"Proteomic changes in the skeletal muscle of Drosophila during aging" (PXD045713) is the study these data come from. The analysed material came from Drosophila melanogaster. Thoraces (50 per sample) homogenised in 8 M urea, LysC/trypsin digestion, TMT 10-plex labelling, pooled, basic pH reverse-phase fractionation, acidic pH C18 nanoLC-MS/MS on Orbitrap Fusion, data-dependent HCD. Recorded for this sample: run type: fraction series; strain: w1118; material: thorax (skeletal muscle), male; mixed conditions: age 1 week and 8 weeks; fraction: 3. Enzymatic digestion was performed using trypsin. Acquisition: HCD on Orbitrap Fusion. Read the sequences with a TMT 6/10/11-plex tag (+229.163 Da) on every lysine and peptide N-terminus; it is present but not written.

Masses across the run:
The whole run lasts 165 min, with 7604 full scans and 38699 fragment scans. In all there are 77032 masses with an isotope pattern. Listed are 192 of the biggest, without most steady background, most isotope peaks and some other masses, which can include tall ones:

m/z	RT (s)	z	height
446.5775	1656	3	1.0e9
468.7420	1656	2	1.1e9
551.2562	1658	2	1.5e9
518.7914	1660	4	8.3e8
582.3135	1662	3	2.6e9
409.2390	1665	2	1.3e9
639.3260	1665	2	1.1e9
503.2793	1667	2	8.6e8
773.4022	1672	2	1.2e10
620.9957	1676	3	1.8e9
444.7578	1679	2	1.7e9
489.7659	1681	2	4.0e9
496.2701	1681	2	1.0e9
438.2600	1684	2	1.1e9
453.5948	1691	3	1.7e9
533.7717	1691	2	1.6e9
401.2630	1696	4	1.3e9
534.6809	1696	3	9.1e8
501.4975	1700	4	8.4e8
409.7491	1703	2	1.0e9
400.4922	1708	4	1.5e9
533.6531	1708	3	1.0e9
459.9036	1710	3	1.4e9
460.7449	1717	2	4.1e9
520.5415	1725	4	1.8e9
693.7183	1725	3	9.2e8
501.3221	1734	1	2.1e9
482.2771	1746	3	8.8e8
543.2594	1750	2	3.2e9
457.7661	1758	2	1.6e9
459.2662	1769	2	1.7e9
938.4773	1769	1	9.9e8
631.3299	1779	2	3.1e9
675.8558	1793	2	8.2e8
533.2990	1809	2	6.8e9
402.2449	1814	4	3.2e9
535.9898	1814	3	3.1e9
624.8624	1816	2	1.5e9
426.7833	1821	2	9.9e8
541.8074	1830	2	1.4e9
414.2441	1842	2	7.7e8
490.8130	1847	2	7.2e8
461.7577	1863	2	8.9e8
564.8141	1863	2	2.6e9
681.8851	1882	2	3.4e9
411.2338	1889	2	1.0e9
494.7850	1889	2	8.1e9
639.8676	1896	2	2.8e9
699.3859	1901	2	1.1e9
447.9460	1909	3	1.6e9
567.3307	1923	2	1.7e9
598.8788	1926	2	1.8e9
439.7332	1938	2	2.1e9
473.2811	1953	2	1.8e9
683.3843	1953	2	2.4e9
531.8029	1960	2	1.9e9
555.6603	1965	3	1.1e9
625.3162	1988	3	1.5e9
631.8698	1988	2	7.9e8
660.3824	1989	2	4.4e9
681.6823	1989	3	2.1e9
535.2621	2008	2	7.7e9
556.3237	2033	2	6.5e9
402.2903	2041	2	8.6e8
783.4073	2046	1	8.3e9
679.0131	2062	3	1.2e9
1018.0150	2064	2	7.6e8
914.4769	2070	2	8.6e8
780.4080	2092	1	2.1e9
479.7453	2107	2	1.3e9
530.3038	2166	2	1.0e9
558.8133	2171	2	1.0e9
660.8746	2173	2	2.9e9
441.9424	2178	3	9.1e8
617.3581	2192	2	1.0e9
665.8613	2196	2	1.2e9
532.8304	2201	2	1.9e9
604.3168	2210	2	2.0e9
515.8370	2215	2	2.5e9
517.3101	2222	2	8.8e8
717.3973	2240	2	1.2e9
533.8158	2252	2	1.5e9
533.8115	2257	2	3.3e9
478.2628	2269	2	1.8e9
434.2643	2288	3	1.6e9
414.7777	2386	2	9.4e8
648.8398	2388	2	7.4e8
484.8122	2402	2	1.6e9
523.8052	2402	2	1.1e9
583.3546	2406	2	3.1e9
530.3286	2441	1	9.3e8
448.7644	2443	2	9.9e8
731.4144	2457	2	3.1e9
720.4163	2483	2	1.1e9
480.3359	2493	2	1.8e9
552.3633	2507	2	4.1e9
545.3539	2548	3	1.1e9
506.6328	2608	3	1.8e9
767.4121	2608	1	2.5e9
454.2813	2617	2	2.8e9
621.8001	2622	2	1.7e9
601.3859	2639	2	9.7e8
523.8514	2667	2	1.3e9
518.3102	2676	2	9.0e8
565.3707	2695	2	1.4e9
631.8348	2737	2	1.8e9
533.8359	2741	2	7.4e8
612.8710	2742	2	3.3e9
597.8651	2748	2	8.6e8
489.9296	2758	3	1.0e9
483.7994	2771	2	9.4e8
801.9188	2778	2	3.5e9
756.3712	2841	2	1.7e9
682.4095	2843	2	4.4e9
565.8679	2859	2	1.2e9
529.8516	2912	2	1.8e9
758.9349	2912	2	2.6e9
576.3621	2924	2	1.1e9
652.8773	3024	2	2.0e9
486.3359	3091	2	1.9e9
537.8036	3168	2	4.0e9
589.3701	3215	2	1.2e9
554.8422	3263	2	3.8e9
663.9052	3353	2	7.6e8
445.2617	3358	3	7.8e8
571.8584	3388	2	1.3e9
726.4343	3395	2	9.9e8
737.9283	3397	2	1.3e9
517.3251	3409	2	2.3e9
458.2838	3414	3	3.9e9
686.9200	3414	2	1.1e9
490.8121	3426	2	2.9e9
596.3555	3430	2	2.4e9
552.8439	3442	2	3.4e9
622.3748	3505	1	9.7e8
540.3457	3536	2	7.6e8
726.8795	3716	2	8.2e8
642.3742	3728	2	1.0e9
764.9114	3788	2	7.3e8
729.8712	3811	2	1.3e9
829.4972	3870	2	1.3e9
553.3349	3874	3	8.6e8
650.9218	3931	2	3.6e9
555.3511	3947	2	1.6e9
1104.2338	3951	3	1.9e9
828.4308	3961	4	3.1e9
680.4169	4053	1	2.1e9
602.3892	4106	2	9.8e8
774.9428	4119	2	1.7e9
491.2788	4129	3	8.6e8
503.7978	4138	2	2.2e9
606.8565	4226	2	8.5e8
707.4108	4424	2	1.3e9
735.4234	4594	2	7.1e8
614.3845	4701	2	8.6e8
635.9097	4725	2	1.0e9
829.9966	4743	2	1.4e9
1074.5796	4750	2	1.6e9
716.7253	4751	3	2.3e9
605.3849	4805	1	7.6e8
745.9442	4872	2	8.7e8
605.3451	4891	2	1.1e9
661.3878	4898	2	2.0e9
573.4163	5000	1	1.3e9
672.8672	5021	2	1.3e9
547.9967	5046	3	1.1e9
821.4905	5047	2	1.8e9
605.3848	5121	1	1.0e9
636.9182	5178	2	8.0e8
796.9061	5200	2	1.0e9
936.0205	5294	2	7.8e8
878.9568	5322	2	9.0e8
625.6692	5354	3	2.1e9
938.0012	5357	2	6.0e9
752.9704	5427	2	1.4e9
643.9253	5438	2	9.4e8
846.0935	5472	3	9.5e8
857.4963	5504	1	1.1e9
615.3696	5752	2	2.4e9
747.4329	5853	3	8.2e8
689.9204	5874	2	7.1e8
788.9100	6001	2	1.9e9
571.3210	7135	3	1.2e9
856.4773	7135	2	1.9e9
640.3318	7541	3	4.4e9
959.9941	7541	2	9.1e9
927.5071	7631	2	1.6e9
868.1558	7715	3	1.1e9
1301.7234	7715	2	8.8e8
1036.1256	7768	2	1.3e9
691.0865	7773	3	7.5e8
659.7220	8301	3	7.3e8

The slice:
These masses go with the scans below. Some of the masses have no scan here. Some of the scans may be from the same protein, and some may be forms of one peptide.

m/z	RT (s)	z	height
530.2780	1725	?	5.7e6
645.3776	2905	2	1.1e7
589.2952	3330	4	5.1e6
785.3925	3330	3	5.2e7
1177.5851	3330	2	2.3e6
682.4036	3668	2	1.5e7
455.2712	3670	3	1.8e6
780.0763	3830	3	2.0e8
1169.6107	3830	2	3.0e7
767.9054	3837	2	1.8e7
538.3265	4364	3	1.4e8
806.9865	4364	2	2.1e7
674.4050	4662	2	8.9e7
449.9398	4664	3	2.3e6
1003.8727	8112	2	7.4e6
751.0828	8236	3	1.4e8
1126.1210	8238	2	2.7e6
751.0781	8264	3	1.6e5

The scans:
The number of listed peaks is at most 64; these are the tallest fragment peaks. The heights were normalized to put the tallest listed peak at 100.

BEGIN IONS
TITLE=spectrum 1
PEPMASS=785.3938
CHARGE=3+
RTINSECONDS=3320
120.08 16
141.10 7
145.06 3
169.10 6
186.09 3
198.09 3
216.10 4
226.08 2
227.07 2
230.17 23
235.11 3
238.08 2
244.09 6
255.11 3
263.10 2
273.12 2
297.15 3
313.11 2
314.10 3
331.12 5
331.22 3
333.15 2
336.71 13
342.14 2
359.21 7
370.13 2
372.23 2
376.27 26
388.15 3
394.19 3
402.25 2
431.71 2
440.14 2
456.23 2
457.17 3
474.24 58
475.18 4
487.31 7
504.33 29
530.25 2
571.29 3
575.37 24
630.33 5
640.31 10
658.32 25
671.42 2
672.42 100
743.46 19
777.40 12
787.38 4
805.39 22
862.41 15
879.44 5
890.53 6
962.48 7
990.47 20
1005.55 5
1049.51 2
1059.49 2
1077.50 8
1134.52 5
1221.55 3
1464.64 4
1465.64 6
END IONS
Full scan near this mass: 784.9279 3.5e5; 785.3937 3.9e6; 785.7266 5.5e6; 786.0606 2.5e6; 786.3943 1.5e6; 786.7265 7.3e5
Possible peptides:
1. EDPSFGQSGSQDFAPAQK, probability 99%
From: Carnitine O-Acetyl-Transferase, isoform A (CRAT, Q9VI16)
Identified fragments:
mz,ion
120.08,imm F
141.10,int. AP-CO
145.06,int. SG
169.10,int. AP
186.09,int. GQ
198.09,int. QS-H2O
216.10,int. QS
230.17,intact tag
235.11,int. SF
244.09,int. QD
255.11,int. GQS-H2O
263.10,int. DF
273.12,int. GQS
297.15,int. PAQ
313.11,int. SQD-H2O
331.12,int. SQD
331.22,a1
333.15,int. FGQ
336.71,y4++
359.21,b1
372.23,y5++
376.27,y1
388.15,int. GSQD
456.23,b2-H2O
474.24,b2
487.31,y2-NH3
504.33,y2
571.29,b3
575.37,y3
630.33,y10-H2O++
640.31,b4-H2O
658.32,b4
672.42,y4
743.46,y5
777.40,a5
787.38,b5-H2O
805.39,b5
862.41,b6
890.53,y6
962.48,a7
990.47,b7
1005.55,y7
1049.51,a8
1059.49,b8-H2O
1077.50,b8
1134.52,b9
1221.55,b10
1464.64,b12
1465.64,b12 isotope

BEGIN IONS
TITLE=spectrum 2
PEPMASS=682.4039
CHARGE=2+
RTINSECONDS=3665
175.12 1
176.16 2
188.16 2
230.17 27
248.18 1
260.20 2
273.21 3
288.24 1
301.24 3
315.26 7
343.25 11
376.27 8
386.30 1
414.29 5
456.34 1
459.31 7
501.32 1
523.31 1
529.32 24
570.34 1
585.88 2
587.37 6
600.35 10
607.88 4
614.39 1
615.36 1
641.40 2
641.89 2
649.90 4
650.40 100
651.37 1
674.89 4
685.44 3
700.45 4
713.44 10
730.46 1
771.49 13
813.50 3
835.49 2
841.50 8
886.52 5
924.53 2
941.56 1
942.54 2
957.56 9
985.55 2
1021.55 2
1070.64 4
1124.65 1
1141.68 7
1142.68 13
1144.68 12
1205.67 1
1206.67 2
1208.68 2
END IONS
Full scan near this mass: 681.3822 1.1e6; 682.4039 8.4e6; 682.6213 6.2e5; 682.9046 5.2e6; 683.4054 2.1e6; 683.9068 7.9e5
Possible peptides:
1. LADALQM(+15.99)K, probability 99%
From: Carnitine O-Acetyl-Transferase, isoform A (CRAT, Q9VI16)
Identified fragments:
mz,ion
230.17,intact tag
315.26,a1
343.25,b1
376.27,y1
386.30,a2
414.29,b2
459.31,y2-CH4SO
501.32,a3
523.31,y2
529.32,b3
587.37,y3-CH4SO
600.35,b4
650.40,precursor-CH4SO++
651.37,y3
685.44,a5
700.45,y4-CH4SO
713.44,b5
771.49,y5-CH4SO
813.50,a6
835.49,y5
841.50,b6
886.52,y6-CH4SO
924.53,b7-CH4SO
957.56,y7-CH4SO
1021.55,y7

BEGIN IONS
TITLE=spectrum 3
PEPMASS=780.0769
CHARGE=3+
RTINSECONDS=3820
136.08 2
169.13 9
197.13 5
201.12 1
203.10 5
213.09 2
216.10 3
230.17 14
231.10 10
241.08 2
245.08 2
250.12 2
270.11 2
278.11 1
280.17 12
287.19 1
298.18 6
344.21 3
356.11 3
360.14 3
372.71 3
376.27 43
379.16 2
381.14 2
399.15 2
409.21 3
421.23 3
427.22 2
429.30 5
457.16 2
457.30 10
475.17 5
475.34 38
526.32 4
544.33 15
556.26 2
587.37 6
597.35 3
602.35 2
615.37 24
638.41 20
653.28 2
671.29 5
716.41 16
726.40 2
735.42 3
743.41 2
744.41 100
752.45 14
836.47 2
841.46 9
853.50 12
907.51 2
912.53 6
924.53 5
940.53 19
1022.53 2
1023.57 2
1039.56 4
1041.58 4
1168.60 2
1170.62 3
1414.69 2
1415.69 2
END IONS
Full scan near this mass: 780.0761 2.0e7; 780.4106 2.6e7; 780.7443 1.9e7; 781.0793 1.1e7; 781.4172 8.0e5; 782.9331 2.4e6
Possible peptides:
1. GGISAEPVTEEDATNYVK, probability 99%
From: cAMP-dependent protein kinase type I regulatory subunit (Pka-R1, P16905)
Identified fragments:
mz,ion
136.08,imm Y
169.13,int. PV-CO
197.13,int. PV
201.12,int. IS
203.10,int. TE-CO
213.09,int. TE-H2O
216.10,int. TN
230.17,intact tag
231.10,int. TE
245.08,int. ED
250.12,int. NY-CO
278.11,int. NY
280.17,int. PVT-H2O
287.19,b1
298.18,int. PVT
344.21,b2
360.14,int. TEE
376.27,y1
379.16,int. TNY
427.22,int. EPVT
429.30,a3
457.30,b3
475.17,int. TEED
475.34,y2
526.32,b4-H2O
544.33,b4
556.26,int. PVTEE
587.37,a5
597.35,b5-H2O
615.37,b5
638.41,y3
671.29,int. PVTEED
716.41,a6
726.40,b6-H2O
735.42,y4-NH3
744.41,b6
752.45,y4
836.47,y5-NH3
841.46,b7
853.50,y5
907.51,y6-NH3
912.53,a8
924.53,y6
940.53,b8
1022.53,y7-NH3
1023.57,b9-H2O
1039.56,y7
1041.58,b9
1168.60,y8
1170.62,b10
1414.69,b12
1415.69,b12 isotope

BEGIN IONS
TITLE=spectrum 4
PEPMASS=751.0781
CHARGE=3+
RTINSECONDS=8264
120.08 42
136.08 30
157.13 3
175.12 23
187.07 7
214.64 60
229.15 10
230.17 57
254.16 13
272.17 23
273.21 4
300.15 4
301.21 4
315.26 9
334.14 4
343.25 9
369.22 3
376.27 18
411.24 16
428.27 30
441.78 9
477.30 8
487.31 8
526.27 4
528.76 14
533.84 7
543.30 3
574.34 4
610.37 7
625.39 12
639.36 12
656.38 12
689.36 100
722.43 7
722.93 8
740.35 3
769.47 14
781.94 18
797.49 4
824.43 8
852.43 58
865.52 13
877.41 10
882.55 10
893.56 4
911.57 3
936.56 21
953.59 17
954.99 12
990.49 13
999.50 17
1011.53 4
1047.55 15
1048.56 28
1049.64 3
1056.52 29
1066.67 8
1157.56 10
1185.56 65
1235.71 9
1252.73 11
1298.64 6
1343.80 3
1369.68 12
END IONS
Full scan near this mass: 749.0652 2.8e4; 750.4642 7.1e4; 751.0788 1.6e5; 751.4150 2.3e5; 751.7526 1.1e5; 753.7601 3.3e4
Possible peptides:
1. LGSSDYFGEIALLLDRPR, probability 99%
From: cAMP-dependent protein kinase type I regulatory subunit (Pka-R1, P16905)
Identified fragments:
mz,ion
120.08,imm F
136.08,imm Y
175.12,y1
187.07,int. GE
214.64,y3++
230.17,intact tag
254.16,y2-H2O
272.17,y2
300.15,int. GEI
315.26,a1
334.14,int. FGE
343.25,b1
411.24,y3-NH3
428.27,y3
441.78,y7++
477.30,y8++
487.31,b3
526.27,y4-NH3
533.84,y9++
543.30,y4
574.34,b4
639.36,y5-NH3
656.38,y5
689.36,b5
769.47,y6
781.94,y13++
824.43,a6
852.43,b6
865.52,y7-NH3
882.55,y7
936.56,y8-NH3
953.59,y8
954.99,y17++
999.50,b7
1049.64,y9-NH3
1056.52,b8
1066.67,y9
1157.56,a9
1185.56,b9
1235.71,y11-NH3
1252.73,y11
1298.64,b10
1369.68,b11

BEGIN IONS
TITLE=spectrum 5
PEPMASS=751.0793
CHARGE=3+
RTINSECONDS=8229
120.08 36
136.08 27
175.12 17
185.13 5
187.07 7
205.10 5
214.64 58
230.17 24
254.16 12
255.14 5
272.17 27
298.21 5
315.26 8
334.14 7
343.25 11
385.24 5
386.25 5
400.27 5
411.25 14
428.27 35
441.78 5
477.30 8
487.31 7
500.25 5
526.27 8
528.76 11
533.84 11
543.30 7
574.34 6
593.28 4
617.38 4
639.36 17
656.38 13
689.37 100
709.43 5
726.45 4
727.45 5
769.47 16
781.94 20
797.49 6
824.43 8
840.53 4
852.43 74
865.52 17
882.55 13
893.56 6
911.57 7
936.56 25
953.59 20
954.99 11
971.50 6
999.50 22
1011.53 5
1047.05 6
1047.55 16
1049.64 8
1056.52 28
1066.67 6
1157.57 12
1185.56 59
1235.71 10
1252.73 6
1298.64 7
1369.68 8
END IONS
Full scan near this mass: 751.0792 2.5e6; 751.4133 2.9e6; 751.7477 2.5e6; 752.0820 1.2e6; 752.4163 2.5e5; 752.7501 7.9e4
Same precursor as scan 4. Recurring here: that scan's y7++, y8, y8++, y9, y9++, y11, y13++ and y17++.
Possible peptides:
1. LGSSDYFGEIALLLDRPR, probability 99%
From: cAMP-dependent protein kinase type I regulatory subunit (Pka-R1, P16905)
Identified fragments:
mz,ion
120.08,imm F
136.08,imm Y
175.12,y1
185.13,int. IA
187.07,int. GE
205.10,int. FG
214.64,y3++
230.17,intact tag
254.16,y2-H2O
255.14,y2-NH3
272.17,y2
298.21,int. IAL
315.26,a1
334.14,int. FGE
343.25,b1
385.24,y6++
400.27,b2
411.25,y3-NH3
428.27,y3
441.78,y7++
477.30,y8++
487.31,b3
526.27,y4-NH3
533.84,y9++
543.30,y4
574.34,b4
639.36,y5-NH3
656.38,y5
689.37,b5
769.47,y6
781.94,y13++
824.43,a6
852.43,b6
865.52,y7-NH3
882.55,y7
936.56,y8-NH3
953.59,y8
954.99,y17++
971.50,a7
999.50,b7
1049.64,y9-NH3
1056.52,b8
1066.67,y9
1157.57,a9
1185.56,b9
1235.71,y11-NH3
1252.73,y11
1298.64,b10
1369.68,b11

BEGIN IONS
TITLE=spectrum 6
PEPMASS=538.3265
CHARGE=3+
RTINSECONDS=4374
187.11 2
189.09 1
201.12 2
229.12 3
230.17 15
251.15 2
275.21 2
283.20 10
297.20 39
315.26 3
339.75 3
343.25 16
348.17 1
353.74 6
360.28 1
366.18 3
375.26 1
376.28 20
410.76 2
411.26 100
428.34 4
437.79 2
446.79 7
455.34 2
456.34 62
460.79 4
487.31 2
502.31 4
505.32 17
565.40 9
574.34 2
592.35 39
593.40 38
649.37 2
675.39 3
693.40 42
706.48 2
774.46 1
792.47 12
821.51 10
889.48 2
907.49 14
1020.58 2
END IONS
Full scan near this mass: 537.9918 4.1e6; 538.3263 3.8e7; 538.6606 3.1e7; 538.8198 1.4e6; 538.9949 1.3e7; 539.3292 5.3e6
Possible peptides:
1. LLHLDVTSEK, probability 99%
From: GH26015p (Dmel\CG8888, Q7K3N4)
Identified fragments:
mz,ion
189.09,int. TS
201.12,int. VT
229.12,int. LD
230.17,intact tag
251.15,int. LH
297.20,b3++
315.26,a1
343.25,b1
353.74,b4++
366.18,int. HLD
376.28,y1
411.26,b5++
428.34,a2
456.34,b2
460.79,b6++
487.31,y2-H2O
502.31,b7-H2O++
505.32,y2
565.40,a3
574.34,y3-H2O
592.35,y3
593.40,b3
675.39,y4-H2O
693.40,y4
706.48,b4
774.46,y5-H2O
792.47,y5
821.51,b5
889.48,y6-H2O
907.49,y6
1020.58,y7

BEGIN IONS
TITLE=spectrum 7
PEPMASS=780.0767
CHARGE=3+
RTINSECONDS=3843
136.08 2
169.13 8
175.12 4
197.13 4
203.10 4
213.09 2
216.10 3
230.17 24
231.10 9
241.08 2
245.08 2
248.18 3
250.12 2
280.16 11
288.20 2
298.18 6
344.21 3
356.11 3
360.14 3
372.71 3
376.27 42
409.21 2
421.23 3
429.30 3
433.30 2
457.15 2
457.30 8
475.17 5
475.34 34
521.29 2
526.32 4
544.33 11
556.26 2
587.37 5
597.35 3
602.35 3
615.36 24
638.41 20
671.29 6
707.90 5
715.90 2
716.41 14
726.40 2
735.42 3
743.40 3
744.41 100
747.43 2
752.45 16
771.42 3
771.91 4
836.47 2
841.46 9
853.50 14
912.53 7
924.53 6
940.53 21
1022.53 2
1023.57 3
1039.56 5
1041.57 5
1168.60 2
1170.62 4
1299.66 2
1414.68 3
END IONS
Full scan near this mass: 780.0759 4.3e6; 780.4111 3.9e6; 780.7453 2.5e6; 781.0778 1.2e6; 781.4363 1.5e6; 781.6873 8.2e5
Same precursor as scan 3 and at about the same time. The peaks in common include that scan's y1, y2, y3, y4, y5, y6, y7 and y8.
Possible peptides:
1. GGISAEPVTEEDATNYVK, probability 99%
From: cAMP-dependent protein kinase type I regulatory subunit (Pka-R1, P16905)
Identified fragments:
mz,ion
136.08,imm Y
169.13,int. PV-CO
197.13,int. PV
203.10,int. TE-CO
213.09,int. TE-H2O
216.10,int. TN
230.17,intact tag
231.10,int. TE
245.08,int. ED
280.16,int. PVT-H2O
298.18,int. PVT
344.21,b2
360.14,int. TEE
376.27,y1
429.30,a3
457.30,b3
475.17,int. TEED
475.34,y2
526.32,b4-H2O
544.33,b4
556.26,int. PVTEE
587.37,a5
597.35,b5-H2O
615.36,b5
638.41,y3
671.29,int. PVTEED
716.41,a6
726.40,b6-H2O
735.42,y4-NH3
744.41,b6
752.45,y4
836.47,y5-NH3
841.46,b7
853.50,y5
912.53,a8
924.53,y6
940.53,b8
1022.53,y7-NH3
1023.57,b9-H2O
1039.56,y7
1041.57,b9
1168.60,y8
1170.62,b10
1299.66,b11
1414.68,b12

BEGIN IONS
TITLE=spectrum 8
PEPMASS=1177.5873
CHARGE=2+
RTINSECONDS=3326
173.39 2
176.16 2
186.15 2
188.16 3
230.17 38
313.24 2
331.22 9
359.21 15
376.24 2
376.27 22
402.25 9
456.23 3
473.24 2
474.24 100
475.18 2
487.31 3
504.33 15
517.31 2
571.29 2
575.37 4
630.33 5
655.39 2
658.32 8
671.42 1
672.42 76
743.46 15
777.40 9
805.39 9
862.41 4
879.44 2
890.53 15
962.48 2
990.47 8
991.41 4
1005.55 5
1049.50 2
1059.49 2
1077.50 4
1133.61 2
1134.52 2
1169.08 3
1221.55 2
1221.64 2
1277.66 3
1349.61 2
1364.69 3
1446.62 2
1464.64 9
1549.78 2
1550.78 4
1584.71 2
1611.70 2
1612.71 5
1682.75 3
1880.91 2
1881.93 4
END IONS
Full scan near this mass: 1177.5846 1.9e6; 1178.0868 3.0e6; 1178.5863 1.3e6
The same neutral mass as scan 1, at another charge and at about the same time. The peaks in common include scan 1's b12, y1, y2, y3, y4, y5, y6 and y7.
Possible peptides:
1. EDPSFGQSGSQDFAPAQK, probability 99%
From: Carnitine O-Acetyl-Transferase, isoform A (CRAT, Q9VI16)
Identified fragments:
mz,ion
230.17,intact tag
331.22,a1
359.21,b1
376.27,y1
456.23,b2-H2O
474.24,b2
487.31,y2-NH3
504.33,y2
571.29,b3
575.37,y3
630.33,y10-H2O++
655.39,y4-NH3
658.32,b4
672.42,y4
743.46,y5
777.40,a5
805.39,b5
862.41,b6
890.53,y6
962.48,a7
990.47,b7
1005.55,y7
1049.50,a8
1059.49,b8-H2O
1077.50,b8
1133.61,y8
1134.52,b9
1169.08,precursor-NH3++
1221.55,b10
1277.66,y10
1349.61,b11
1364.69,y11
1446.62,b12-H2O
1464.64,b12
1549.78,y13
1611.70,b13
1682.75,b14
1880.91,y16

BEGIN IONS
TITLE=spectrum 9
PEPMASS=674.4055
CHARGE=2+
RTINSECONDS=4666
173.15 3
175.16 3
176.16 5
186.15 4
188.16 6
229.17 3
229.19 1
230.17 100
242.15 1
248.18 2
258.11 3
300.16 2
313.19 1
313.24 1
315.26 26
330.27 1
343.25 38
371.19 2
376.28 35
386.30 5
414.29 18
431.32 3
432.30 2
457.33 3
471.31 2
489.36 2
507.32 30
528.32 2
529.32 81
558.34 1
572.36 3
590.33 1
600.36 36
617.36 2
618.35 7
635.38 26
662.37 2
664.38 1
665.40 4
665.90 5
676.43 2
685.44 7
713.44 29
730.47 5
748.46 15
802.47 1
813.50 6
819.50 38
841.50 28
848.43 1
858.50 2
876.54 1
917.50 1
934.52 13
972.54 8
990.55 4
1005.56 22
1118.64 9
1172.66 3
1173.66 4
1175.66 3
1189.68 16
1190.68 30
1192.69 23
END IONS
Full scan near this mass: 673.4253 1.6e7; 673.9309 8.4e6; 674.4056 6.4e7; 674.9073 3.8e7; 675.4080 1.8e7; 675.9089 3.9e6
Compared with scan 2, the neutral mass is about 16.00 Da lighter. The peaks in common include that scan's b1, b2, b3, b4, b5, b6 and y1. Shifted by that mass: that scan's y2 to 507.32, y3 to 635.38, y5 to 819.50, y7 to 1005.56.
Possible peptides:
1. LADALQMK, probability 99%
From: Carnitine O-Acetyl-Transferase, isoform A (CRAT, Q9VI16)
Identified fragments:
mz,ion
230.17,intact tag
242.15,int. LQ
258.11,int. ADA
300.16,int. DAL
313.19,int. ALQ
315.26,a1
343.25,b1
371.19,int. ADAL
376.28,y1
386.30,a2
414.29,b2
507.32,y2
529.32,b3
572.36,a4
600.36,b4
617.36,y3-H2O
618.35,y3-NH3
635.38,y3
665.40,precursor-H2O++
665.90,precursor-NH3++
685.44,a5
713.44,b5
748.46,y4
802.47,y5-NH3
813.50,a6
819.50,y5
841.50,b6
917.50,y6-NH3
934.52,y6
972.54,b7
1005.56,y7

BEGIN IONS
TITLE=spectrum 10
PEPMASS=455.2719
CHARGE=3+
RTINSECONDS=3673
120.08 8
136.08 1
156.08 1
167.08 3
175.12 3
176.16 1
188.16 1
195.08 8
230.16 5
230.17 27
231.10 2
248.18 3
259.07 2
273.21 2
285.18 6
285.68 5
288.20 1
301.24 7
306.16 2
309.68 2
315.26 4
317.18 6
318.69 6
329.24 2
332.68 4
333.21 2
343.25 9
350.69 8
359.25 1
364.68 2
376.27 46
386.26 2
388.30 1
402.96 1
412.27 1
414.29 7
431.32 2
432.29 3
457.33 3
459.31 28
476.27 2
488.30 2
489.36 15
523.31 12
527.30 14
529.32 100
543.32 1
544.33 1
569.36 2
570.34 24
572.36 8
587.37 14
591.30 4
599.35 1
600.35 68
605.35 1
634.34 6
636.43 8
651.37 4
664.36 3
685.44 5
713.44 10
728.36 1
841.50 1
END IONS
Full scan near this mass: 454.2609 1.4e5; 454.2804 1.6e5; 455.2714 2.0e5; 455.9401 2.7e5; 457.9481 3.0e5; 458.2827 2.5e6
The same neutral mass as scan 2, at another charge and at about the same time. Shared peaks include that scan's b2, b3, b4, b5, b6, y1, y2 and y3.
Possible peptides:
1. LADALQM(+15.99)K, probability 99%
From: Carnitine O-Acetyl-Transferase, isoform A (CRAT, Q9VI16)
Identified fragments:
mz,ion
230.17,intact tag
315.26,a1
343.25,b1
359.25,y1-NH3
376.27,y1
414.29,b2
459.31,y2-CH4SO
523.31,y2
529.32,b3
572.36,a4
587.37,y3-CH4SO
600.35,b4
634.34,y3-NH3
651.37,y3
685.44,a5
713.44,b5
841.50,b6

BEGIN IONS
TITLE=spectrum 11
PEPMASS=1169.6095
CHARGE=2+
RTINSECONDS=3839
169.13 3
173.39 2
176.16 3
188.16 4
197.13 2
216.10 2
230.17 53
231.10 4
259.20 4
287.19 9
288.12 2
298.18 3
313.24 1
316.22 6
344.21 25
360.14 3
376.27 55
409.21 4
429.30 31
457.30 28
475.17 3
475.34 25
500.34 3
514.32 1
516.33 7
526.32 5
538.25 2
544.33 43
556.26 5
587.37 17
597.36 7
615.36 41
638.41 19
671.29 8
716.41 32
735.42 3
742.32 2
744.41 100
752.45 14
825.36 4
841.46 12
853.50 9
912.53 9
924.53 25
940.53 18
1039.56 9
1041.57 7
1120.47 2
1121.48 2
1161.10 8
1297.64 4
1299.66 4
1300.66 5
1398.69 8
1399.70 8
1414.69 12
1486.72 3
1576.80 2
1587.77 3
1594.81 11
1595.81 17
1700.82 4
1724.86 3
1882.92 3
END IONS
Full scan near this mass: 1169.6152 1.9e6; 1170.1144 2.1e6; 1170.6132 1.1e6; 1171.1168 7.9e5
Same neutral mass as scan 7, in a different charge state and at about the same time. The peaks in common include scan 7's b12, y1, y2, y3, y4, y5, y6 and y7.
Possible peptides:
1. GGISAEPVTEEDATNYVK, probability 99%
From: cAMP-dependent protein kinase type I regulatory subunit (Pka-R1, P16905)
Identified fragments:
mz,ion
169.13,int. PV-CO
197.13,int. PV
216.10,int. TN
230.17,intact tag
231.10,int. TE
259.20,a1
287.19,b1
288.12,int. SAE
298.18,int. PVT
316.22,a2
344.21,b2
360.14,int. TEE
376.27,y1
429.30,a3
457.30,b3
475.17,int. TEED
475.34,y2
516.33,a4
526.32,b4-H2O
544.33,b4
556.26,int. PVTEE
587.37,a5
597.36,b5-H2O
615.36,b5
638.41,y3
671.29,int. PVTEED
716.41,a6
735.42,y4-NH3
744.41,b6
752.45,y4
841.46,b7
853.50,y5
912.53,a8
924.53,y6
940.53,b8
1039.56,y7
1041.57,b9
1161.10,precursor-NH3++
1297.64,y9
1299.66,b11
1300.66,b11 isotope
1398.69,y10
1399.70,y10 isotope
1414.69,b12
1576.80,y12-H2O
1594.81,y12
1595.81,y12 isotope
1700.82,b15

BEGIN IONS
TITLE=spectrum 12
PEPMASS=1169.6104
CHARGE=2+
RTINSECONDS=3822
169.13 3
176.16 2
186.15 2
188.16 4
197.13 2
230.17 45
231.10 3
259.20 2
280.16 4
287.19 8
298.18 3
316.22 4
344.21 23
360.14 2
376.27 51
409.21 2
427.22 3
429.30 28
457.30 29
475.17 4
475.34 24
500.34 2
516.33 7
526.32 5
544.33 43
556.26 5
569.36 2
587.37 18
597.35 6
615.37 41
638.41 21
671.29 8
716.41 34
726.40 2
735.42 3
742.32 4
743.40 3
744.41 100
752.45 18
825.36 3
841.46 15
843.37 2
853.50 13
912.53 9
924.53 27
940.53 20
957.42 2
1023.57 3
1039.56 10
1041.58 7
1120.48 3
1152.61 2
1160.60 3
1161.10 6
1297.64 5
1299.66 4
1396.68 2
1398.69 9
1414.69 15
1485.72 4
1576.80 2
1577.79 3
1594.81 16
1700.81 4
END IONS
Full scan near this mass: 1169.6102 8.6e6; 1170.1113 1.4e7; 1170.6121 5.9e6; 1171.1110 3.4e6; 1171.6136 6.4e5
Same precursor as scan 11 and at about the same time. Recurring here: that scan's y3, y4, y5, y6, y7, y9, y10 and y12.
Possible peptides:
1. GGISAEPVTEEDATNYVK, probability 99%
From: cAMP-dependent protein kinase type I regulatory subunit (Pka-R1, P16905)
Identified fragments:
mz,ion
169.13,int. PV-CO
197.13,int. PV
230.17,intact tag
231.10,int. TE
259.20,a1
280.16,int. PVT-H2O
287.19,b1
298.18,int. PVT
316.22,a2
344.21,b2
360.14,int. TEE
376.27,y1
427.22,int. EPVT
429.30,a3
457.30,b3
475.17,int. TEED
475.34,y2
516.33,a4
526.32,b4-H2O
544.33,b4
556.26,int. PVTEE
587.37,a5
597.35,b5-H2O
615.37,b5
638.41,y3
671.29,int. PVTEED
716.41,a6
726.40,b6-H2O
735.42,y4-NH3
744.41,b6
752.45,y4
841.46,b7
853.50,y5
912.53,a8
924.53,y6
940.53,b8
1023.57,b9-H2O
1039.56,y7
1041.58,b9
1152.61,b10-H2O
1160.60,precursor-H2O++
1161.10,precursor-NH3++
1297.64,y9
1299.66,b11
1396.68,b12-H2O
1398.69,y10
1414.69,b12
1485.72,b13
1576.80,y12-H2O
1577.79,y12-NH3
1594.81,y12
1700.81,b15

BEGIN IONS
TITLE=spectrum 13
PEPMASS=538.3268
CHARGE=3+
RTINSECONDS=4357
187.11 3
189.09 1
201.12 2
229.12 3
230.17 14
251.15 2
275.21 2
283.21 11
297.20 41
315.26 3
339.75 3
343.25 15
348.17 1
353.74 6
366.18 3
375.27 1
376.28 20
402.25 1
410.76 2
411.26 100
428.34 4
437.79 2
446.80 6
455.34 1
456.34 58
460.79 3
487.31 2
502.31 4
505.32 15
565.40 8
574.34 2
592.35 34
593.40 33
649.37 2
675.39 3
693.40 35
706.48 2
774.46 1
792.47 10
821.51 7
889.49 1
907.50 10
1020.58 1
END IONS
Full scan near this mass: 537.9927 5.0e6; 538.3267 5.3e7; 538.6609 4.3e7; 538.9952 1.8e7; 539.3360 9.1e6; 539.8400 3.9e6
Same precursor as scan 6 and at about the same time. Recurring here: that scan's b6++, y1, y2, y3, y4, y5, y6 and y7.
Possible peptides:
1. LLHLDVTSEK, probability 99%
From: GH26015p (Dmel\CG8888, Q7K3N4)
Identified fragments:
mz,ion
189.09,int. TS
201.12,int. VT
229.12,int. LD
230.17,intact tag
251.15,int. LH
297.20,b3++
315.26,a1
343.25,b1
353.74,b4++
366.18,int. HLD
376.28,y1
402.25,b5-H2O++
411.26,b5++
428.34,a2
456.34,b2
460.79,b6++
487.31,y2-H2O
502.31,b7-H2O++
505.32,y2
565.40,a3
574.34,y3-H2O
592.35,y3
593.40,b3
675.39,y4-H2O
693.40,y4
706.48,b4
774.46,y5-H2O
792.47,y5
821.51,b5
889.49,y6-H2O
907.50,y6
1020.58,y7

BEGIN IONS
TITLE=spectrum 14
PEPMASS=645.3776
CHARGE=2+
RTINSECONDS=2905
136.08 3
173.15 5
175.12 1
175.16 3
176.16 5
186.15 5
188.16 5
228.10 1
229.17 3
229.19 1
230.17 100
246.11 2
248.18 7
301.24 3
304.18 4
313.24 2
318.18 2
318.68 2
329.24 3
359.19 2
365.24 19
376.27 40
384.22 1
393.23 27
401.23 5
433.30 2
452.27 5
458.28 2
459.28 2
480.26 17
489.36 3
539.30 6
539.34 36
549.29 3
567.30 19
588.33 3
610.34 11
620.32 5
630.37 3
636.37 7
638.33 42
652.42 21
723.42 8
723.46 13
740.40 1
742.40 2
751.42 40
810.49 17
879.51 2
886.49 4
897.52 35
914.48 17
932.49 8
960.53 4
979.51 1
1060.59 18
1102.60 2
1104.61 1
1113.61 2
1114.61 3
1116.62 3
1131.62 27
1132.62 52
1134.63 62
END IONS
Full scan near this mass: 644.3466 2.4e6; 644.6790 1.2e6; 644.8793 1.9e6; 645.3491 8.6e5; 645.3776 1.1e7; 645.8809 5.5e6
Possible peptides:
1. YSSALYK, probability 99%
From: Carnitine O-octanoyltransferase, isoform A (CROT, Q9VB02)
Identified fragments:
mz,ion
136.08,imm Y
228.10,int. SSA-H2O
230.17,intact tag
246.11,int. SSA
359.19,int. SSAL
365.24,a1
376.27,y1
393.23,b1
452.27,a2
480.26,b2
539.30,a3
539.34,y2
549.29,b3-H2O
567.30,b3
610.34,a4
620.32,b4-H2O
636.37,precursor-H2O++
638.33,b4
652.42,y3
723.42,a5
723.46,y4
751.42,b5
810.49,y5
879.51,y6-H2O
886.49,a6
897.52,y6
914.48,b6

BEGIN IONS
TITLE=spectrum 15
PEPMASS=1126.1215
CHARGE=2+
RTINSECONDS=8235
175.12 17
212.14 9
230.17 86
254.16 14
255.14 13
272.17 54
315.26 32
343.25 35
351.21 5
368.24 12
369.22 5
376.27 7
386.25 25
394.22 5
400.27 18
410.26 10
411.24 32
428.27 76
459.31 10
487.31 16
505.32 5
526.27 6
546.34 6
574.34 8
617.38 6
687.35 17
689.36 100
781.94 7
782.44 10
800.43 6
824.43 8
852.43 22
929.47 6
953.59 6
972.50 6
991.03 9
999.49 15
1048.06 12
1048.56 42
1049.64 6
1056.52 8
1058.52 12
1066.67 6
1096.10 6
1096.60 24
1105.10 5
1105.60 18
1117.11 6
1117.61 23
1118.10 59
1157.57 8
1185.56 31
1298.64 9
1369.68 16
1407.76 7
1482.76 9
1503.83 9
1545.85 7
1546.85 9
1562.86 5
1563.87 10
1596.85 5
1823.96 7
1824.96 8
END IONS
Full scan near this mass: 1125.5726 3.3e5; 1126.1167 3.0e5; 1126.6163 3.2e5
Same neutral mass as scan 5, in a different charge state and at about the same time. Shared peaks include scan 5's b10, b11, y1, y2, y3, y8, y9 and y13++.
Possible peptides:
1. LGSSDYFGEIALLLDRPR, probability 99%
From: cAMP-dependent protein kinase type I regulatory subunit (Pka-R1, P16905)
Identified fragments:
mz,ion
175.12,y1
230.17,intact tag
254.16,y2-H2O
255.14,y2-NH3
272.17,y2
315.26,a1
343.25,b1
400.27,b2
410.26,y3-H2O
411.24,y3-NH3
428.27,y3
459.31,a3
487.31,b3
526.27,y4-NH3
546.34,a4
574.34,b4
689.36,b5
781.94,y13++
782.44,y13++ isotope
824.43,a6
852.43,b6
953.59,y8
999.49,b7
1049.64,y9-NH3
1056.52,b8
1066.67,y9
1117.11,precursor-H2O++
1117.61,precursor-NH3++
1118.10,precursor-NH3++ isotope
1157.57,a9
1185.56,b9
1298.64,b10
1369.68,b11
1482.76,b12
1545.85,y13-NH3
1546.85,y13-NH3 isotope
1562.86,y13
1563.87,y13 isotope
1823.96,b15
1824.96,b15 isotope

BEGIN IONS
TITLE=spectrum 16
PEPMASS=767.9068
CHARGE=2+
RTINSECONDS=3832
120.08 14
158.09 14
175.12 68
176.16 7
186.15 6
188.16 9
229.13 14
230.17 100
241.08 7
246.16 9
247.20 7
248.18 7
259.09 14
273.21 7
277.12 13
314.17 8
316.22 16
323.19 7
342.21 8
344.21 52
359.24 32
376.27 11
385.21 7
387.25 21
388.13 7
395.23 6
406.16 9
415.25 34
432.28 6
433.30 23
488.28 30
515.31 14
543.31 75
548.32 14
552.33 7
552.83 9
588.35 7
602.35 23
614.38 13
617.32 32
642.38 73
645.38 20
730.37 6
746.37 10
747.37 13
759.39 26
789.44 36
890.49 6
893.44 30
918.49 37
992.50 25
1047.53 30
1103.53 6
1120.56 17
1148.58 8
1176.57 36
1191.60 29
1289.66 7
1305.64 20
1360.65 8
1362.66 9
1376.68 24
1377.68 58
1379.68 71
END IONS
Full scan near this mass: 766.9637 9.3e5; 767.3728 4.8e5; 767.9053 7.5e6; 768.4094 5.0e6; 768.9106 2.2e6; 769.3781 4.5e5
Possible peptides:
1. NAQVFEEELAR, probability 99%
From: Thioredoxin-related transmembrane protein 2 homolog (CG11007, Q7JW12)
Identified fragments:
mz,ion
120.08,imm F
158.09,y1-NH3
175.12,y1
229.13,y2-NH3
230.17,intact tag
241.08,int. EE-H2O
246.16,y2
259.09,int. EE
277.12,int. FE
314.17,int. ELA
316.22,a1
342.21,y3-NH3
344.21,b1
359.24,y3
387.25,a2
388.13,int. EEE
406.16,int. FEE
415.25,b2
488.28,y4
515.31,a3
543.31,b3
614.38,a4
617.32,y5
642.38,b4
746.37,y6
759.39,precursor-NH3++
789.44,b5
890.49,a6
893.44,y7
918.49,b6
992.50,y8
1047.53,b7
1103.53,y9-NH3
1120.56,y9
1148.58,a8
1176.57,b8
1191.60,y10
1289.66,b9

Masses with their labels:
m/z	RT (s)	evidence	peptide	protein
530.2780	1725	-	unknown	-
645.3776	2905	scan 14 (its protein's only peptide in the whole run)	YSSALYK	CROT (rests on one peptide)
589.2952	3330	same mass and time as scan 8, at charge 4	EDPSFGQSGSQDFAPAQK	CRAT
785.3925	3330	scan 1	EDPSFGQSGSQDFAPAQK	CRAT
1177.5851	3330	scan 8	EDPSFGQSGSQDFAPAQK	CRAT
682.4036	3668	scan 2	LADALQM(+15.99)K	CRAT
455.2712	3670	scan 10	LADALQM(+15.99)K	CRAT
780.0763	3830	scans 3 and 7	GGISAEPVTEEDATNYVK	Pka-R1
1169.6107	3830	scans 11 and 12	GGISAEPVTEEDATNYVK	Pka-R1
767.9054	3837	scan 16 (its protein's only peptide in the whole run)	NAQVFEEELAR	CG11007 (rests on one peptide)
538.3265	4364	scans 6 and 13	LLHLDVTSEK	GH26015p (Q7K3N4)
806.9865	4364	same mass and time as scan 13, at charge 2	LLHLDVTSEK	GH26015p (Q7K3N4)
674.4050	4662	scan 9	LADALQMK	CRAT
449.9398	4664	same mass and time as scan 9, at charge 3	LADALQMK	CRAT
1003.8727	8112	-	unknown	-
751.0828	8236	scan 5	LGSSDYFGEIALLLDRPR	Pka-R1
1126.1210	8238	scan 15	LGSSDYFGEIALLLDRPR	Pka-R1
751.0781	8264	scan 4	LGSSDYFGEIALLLDRPR	Pka-R1

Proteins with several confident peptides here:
- Scans 1, 2, 8, 9 and 10: 2 peptides of Carnitine O-Acetyl-Transferase, isoform A (CRAT, Q9VI16). These scans cover residues 395-412 and 436-443 of its 662 residues.
- Scans 3, 4, 5, 7, 11, 12 and 15: 2 peptides of cAMP-dependent protein kinase type I regulatory subunit (Pka-R1, P16905). These scans cover residues 93-110 and 313-330 of its 376 residues.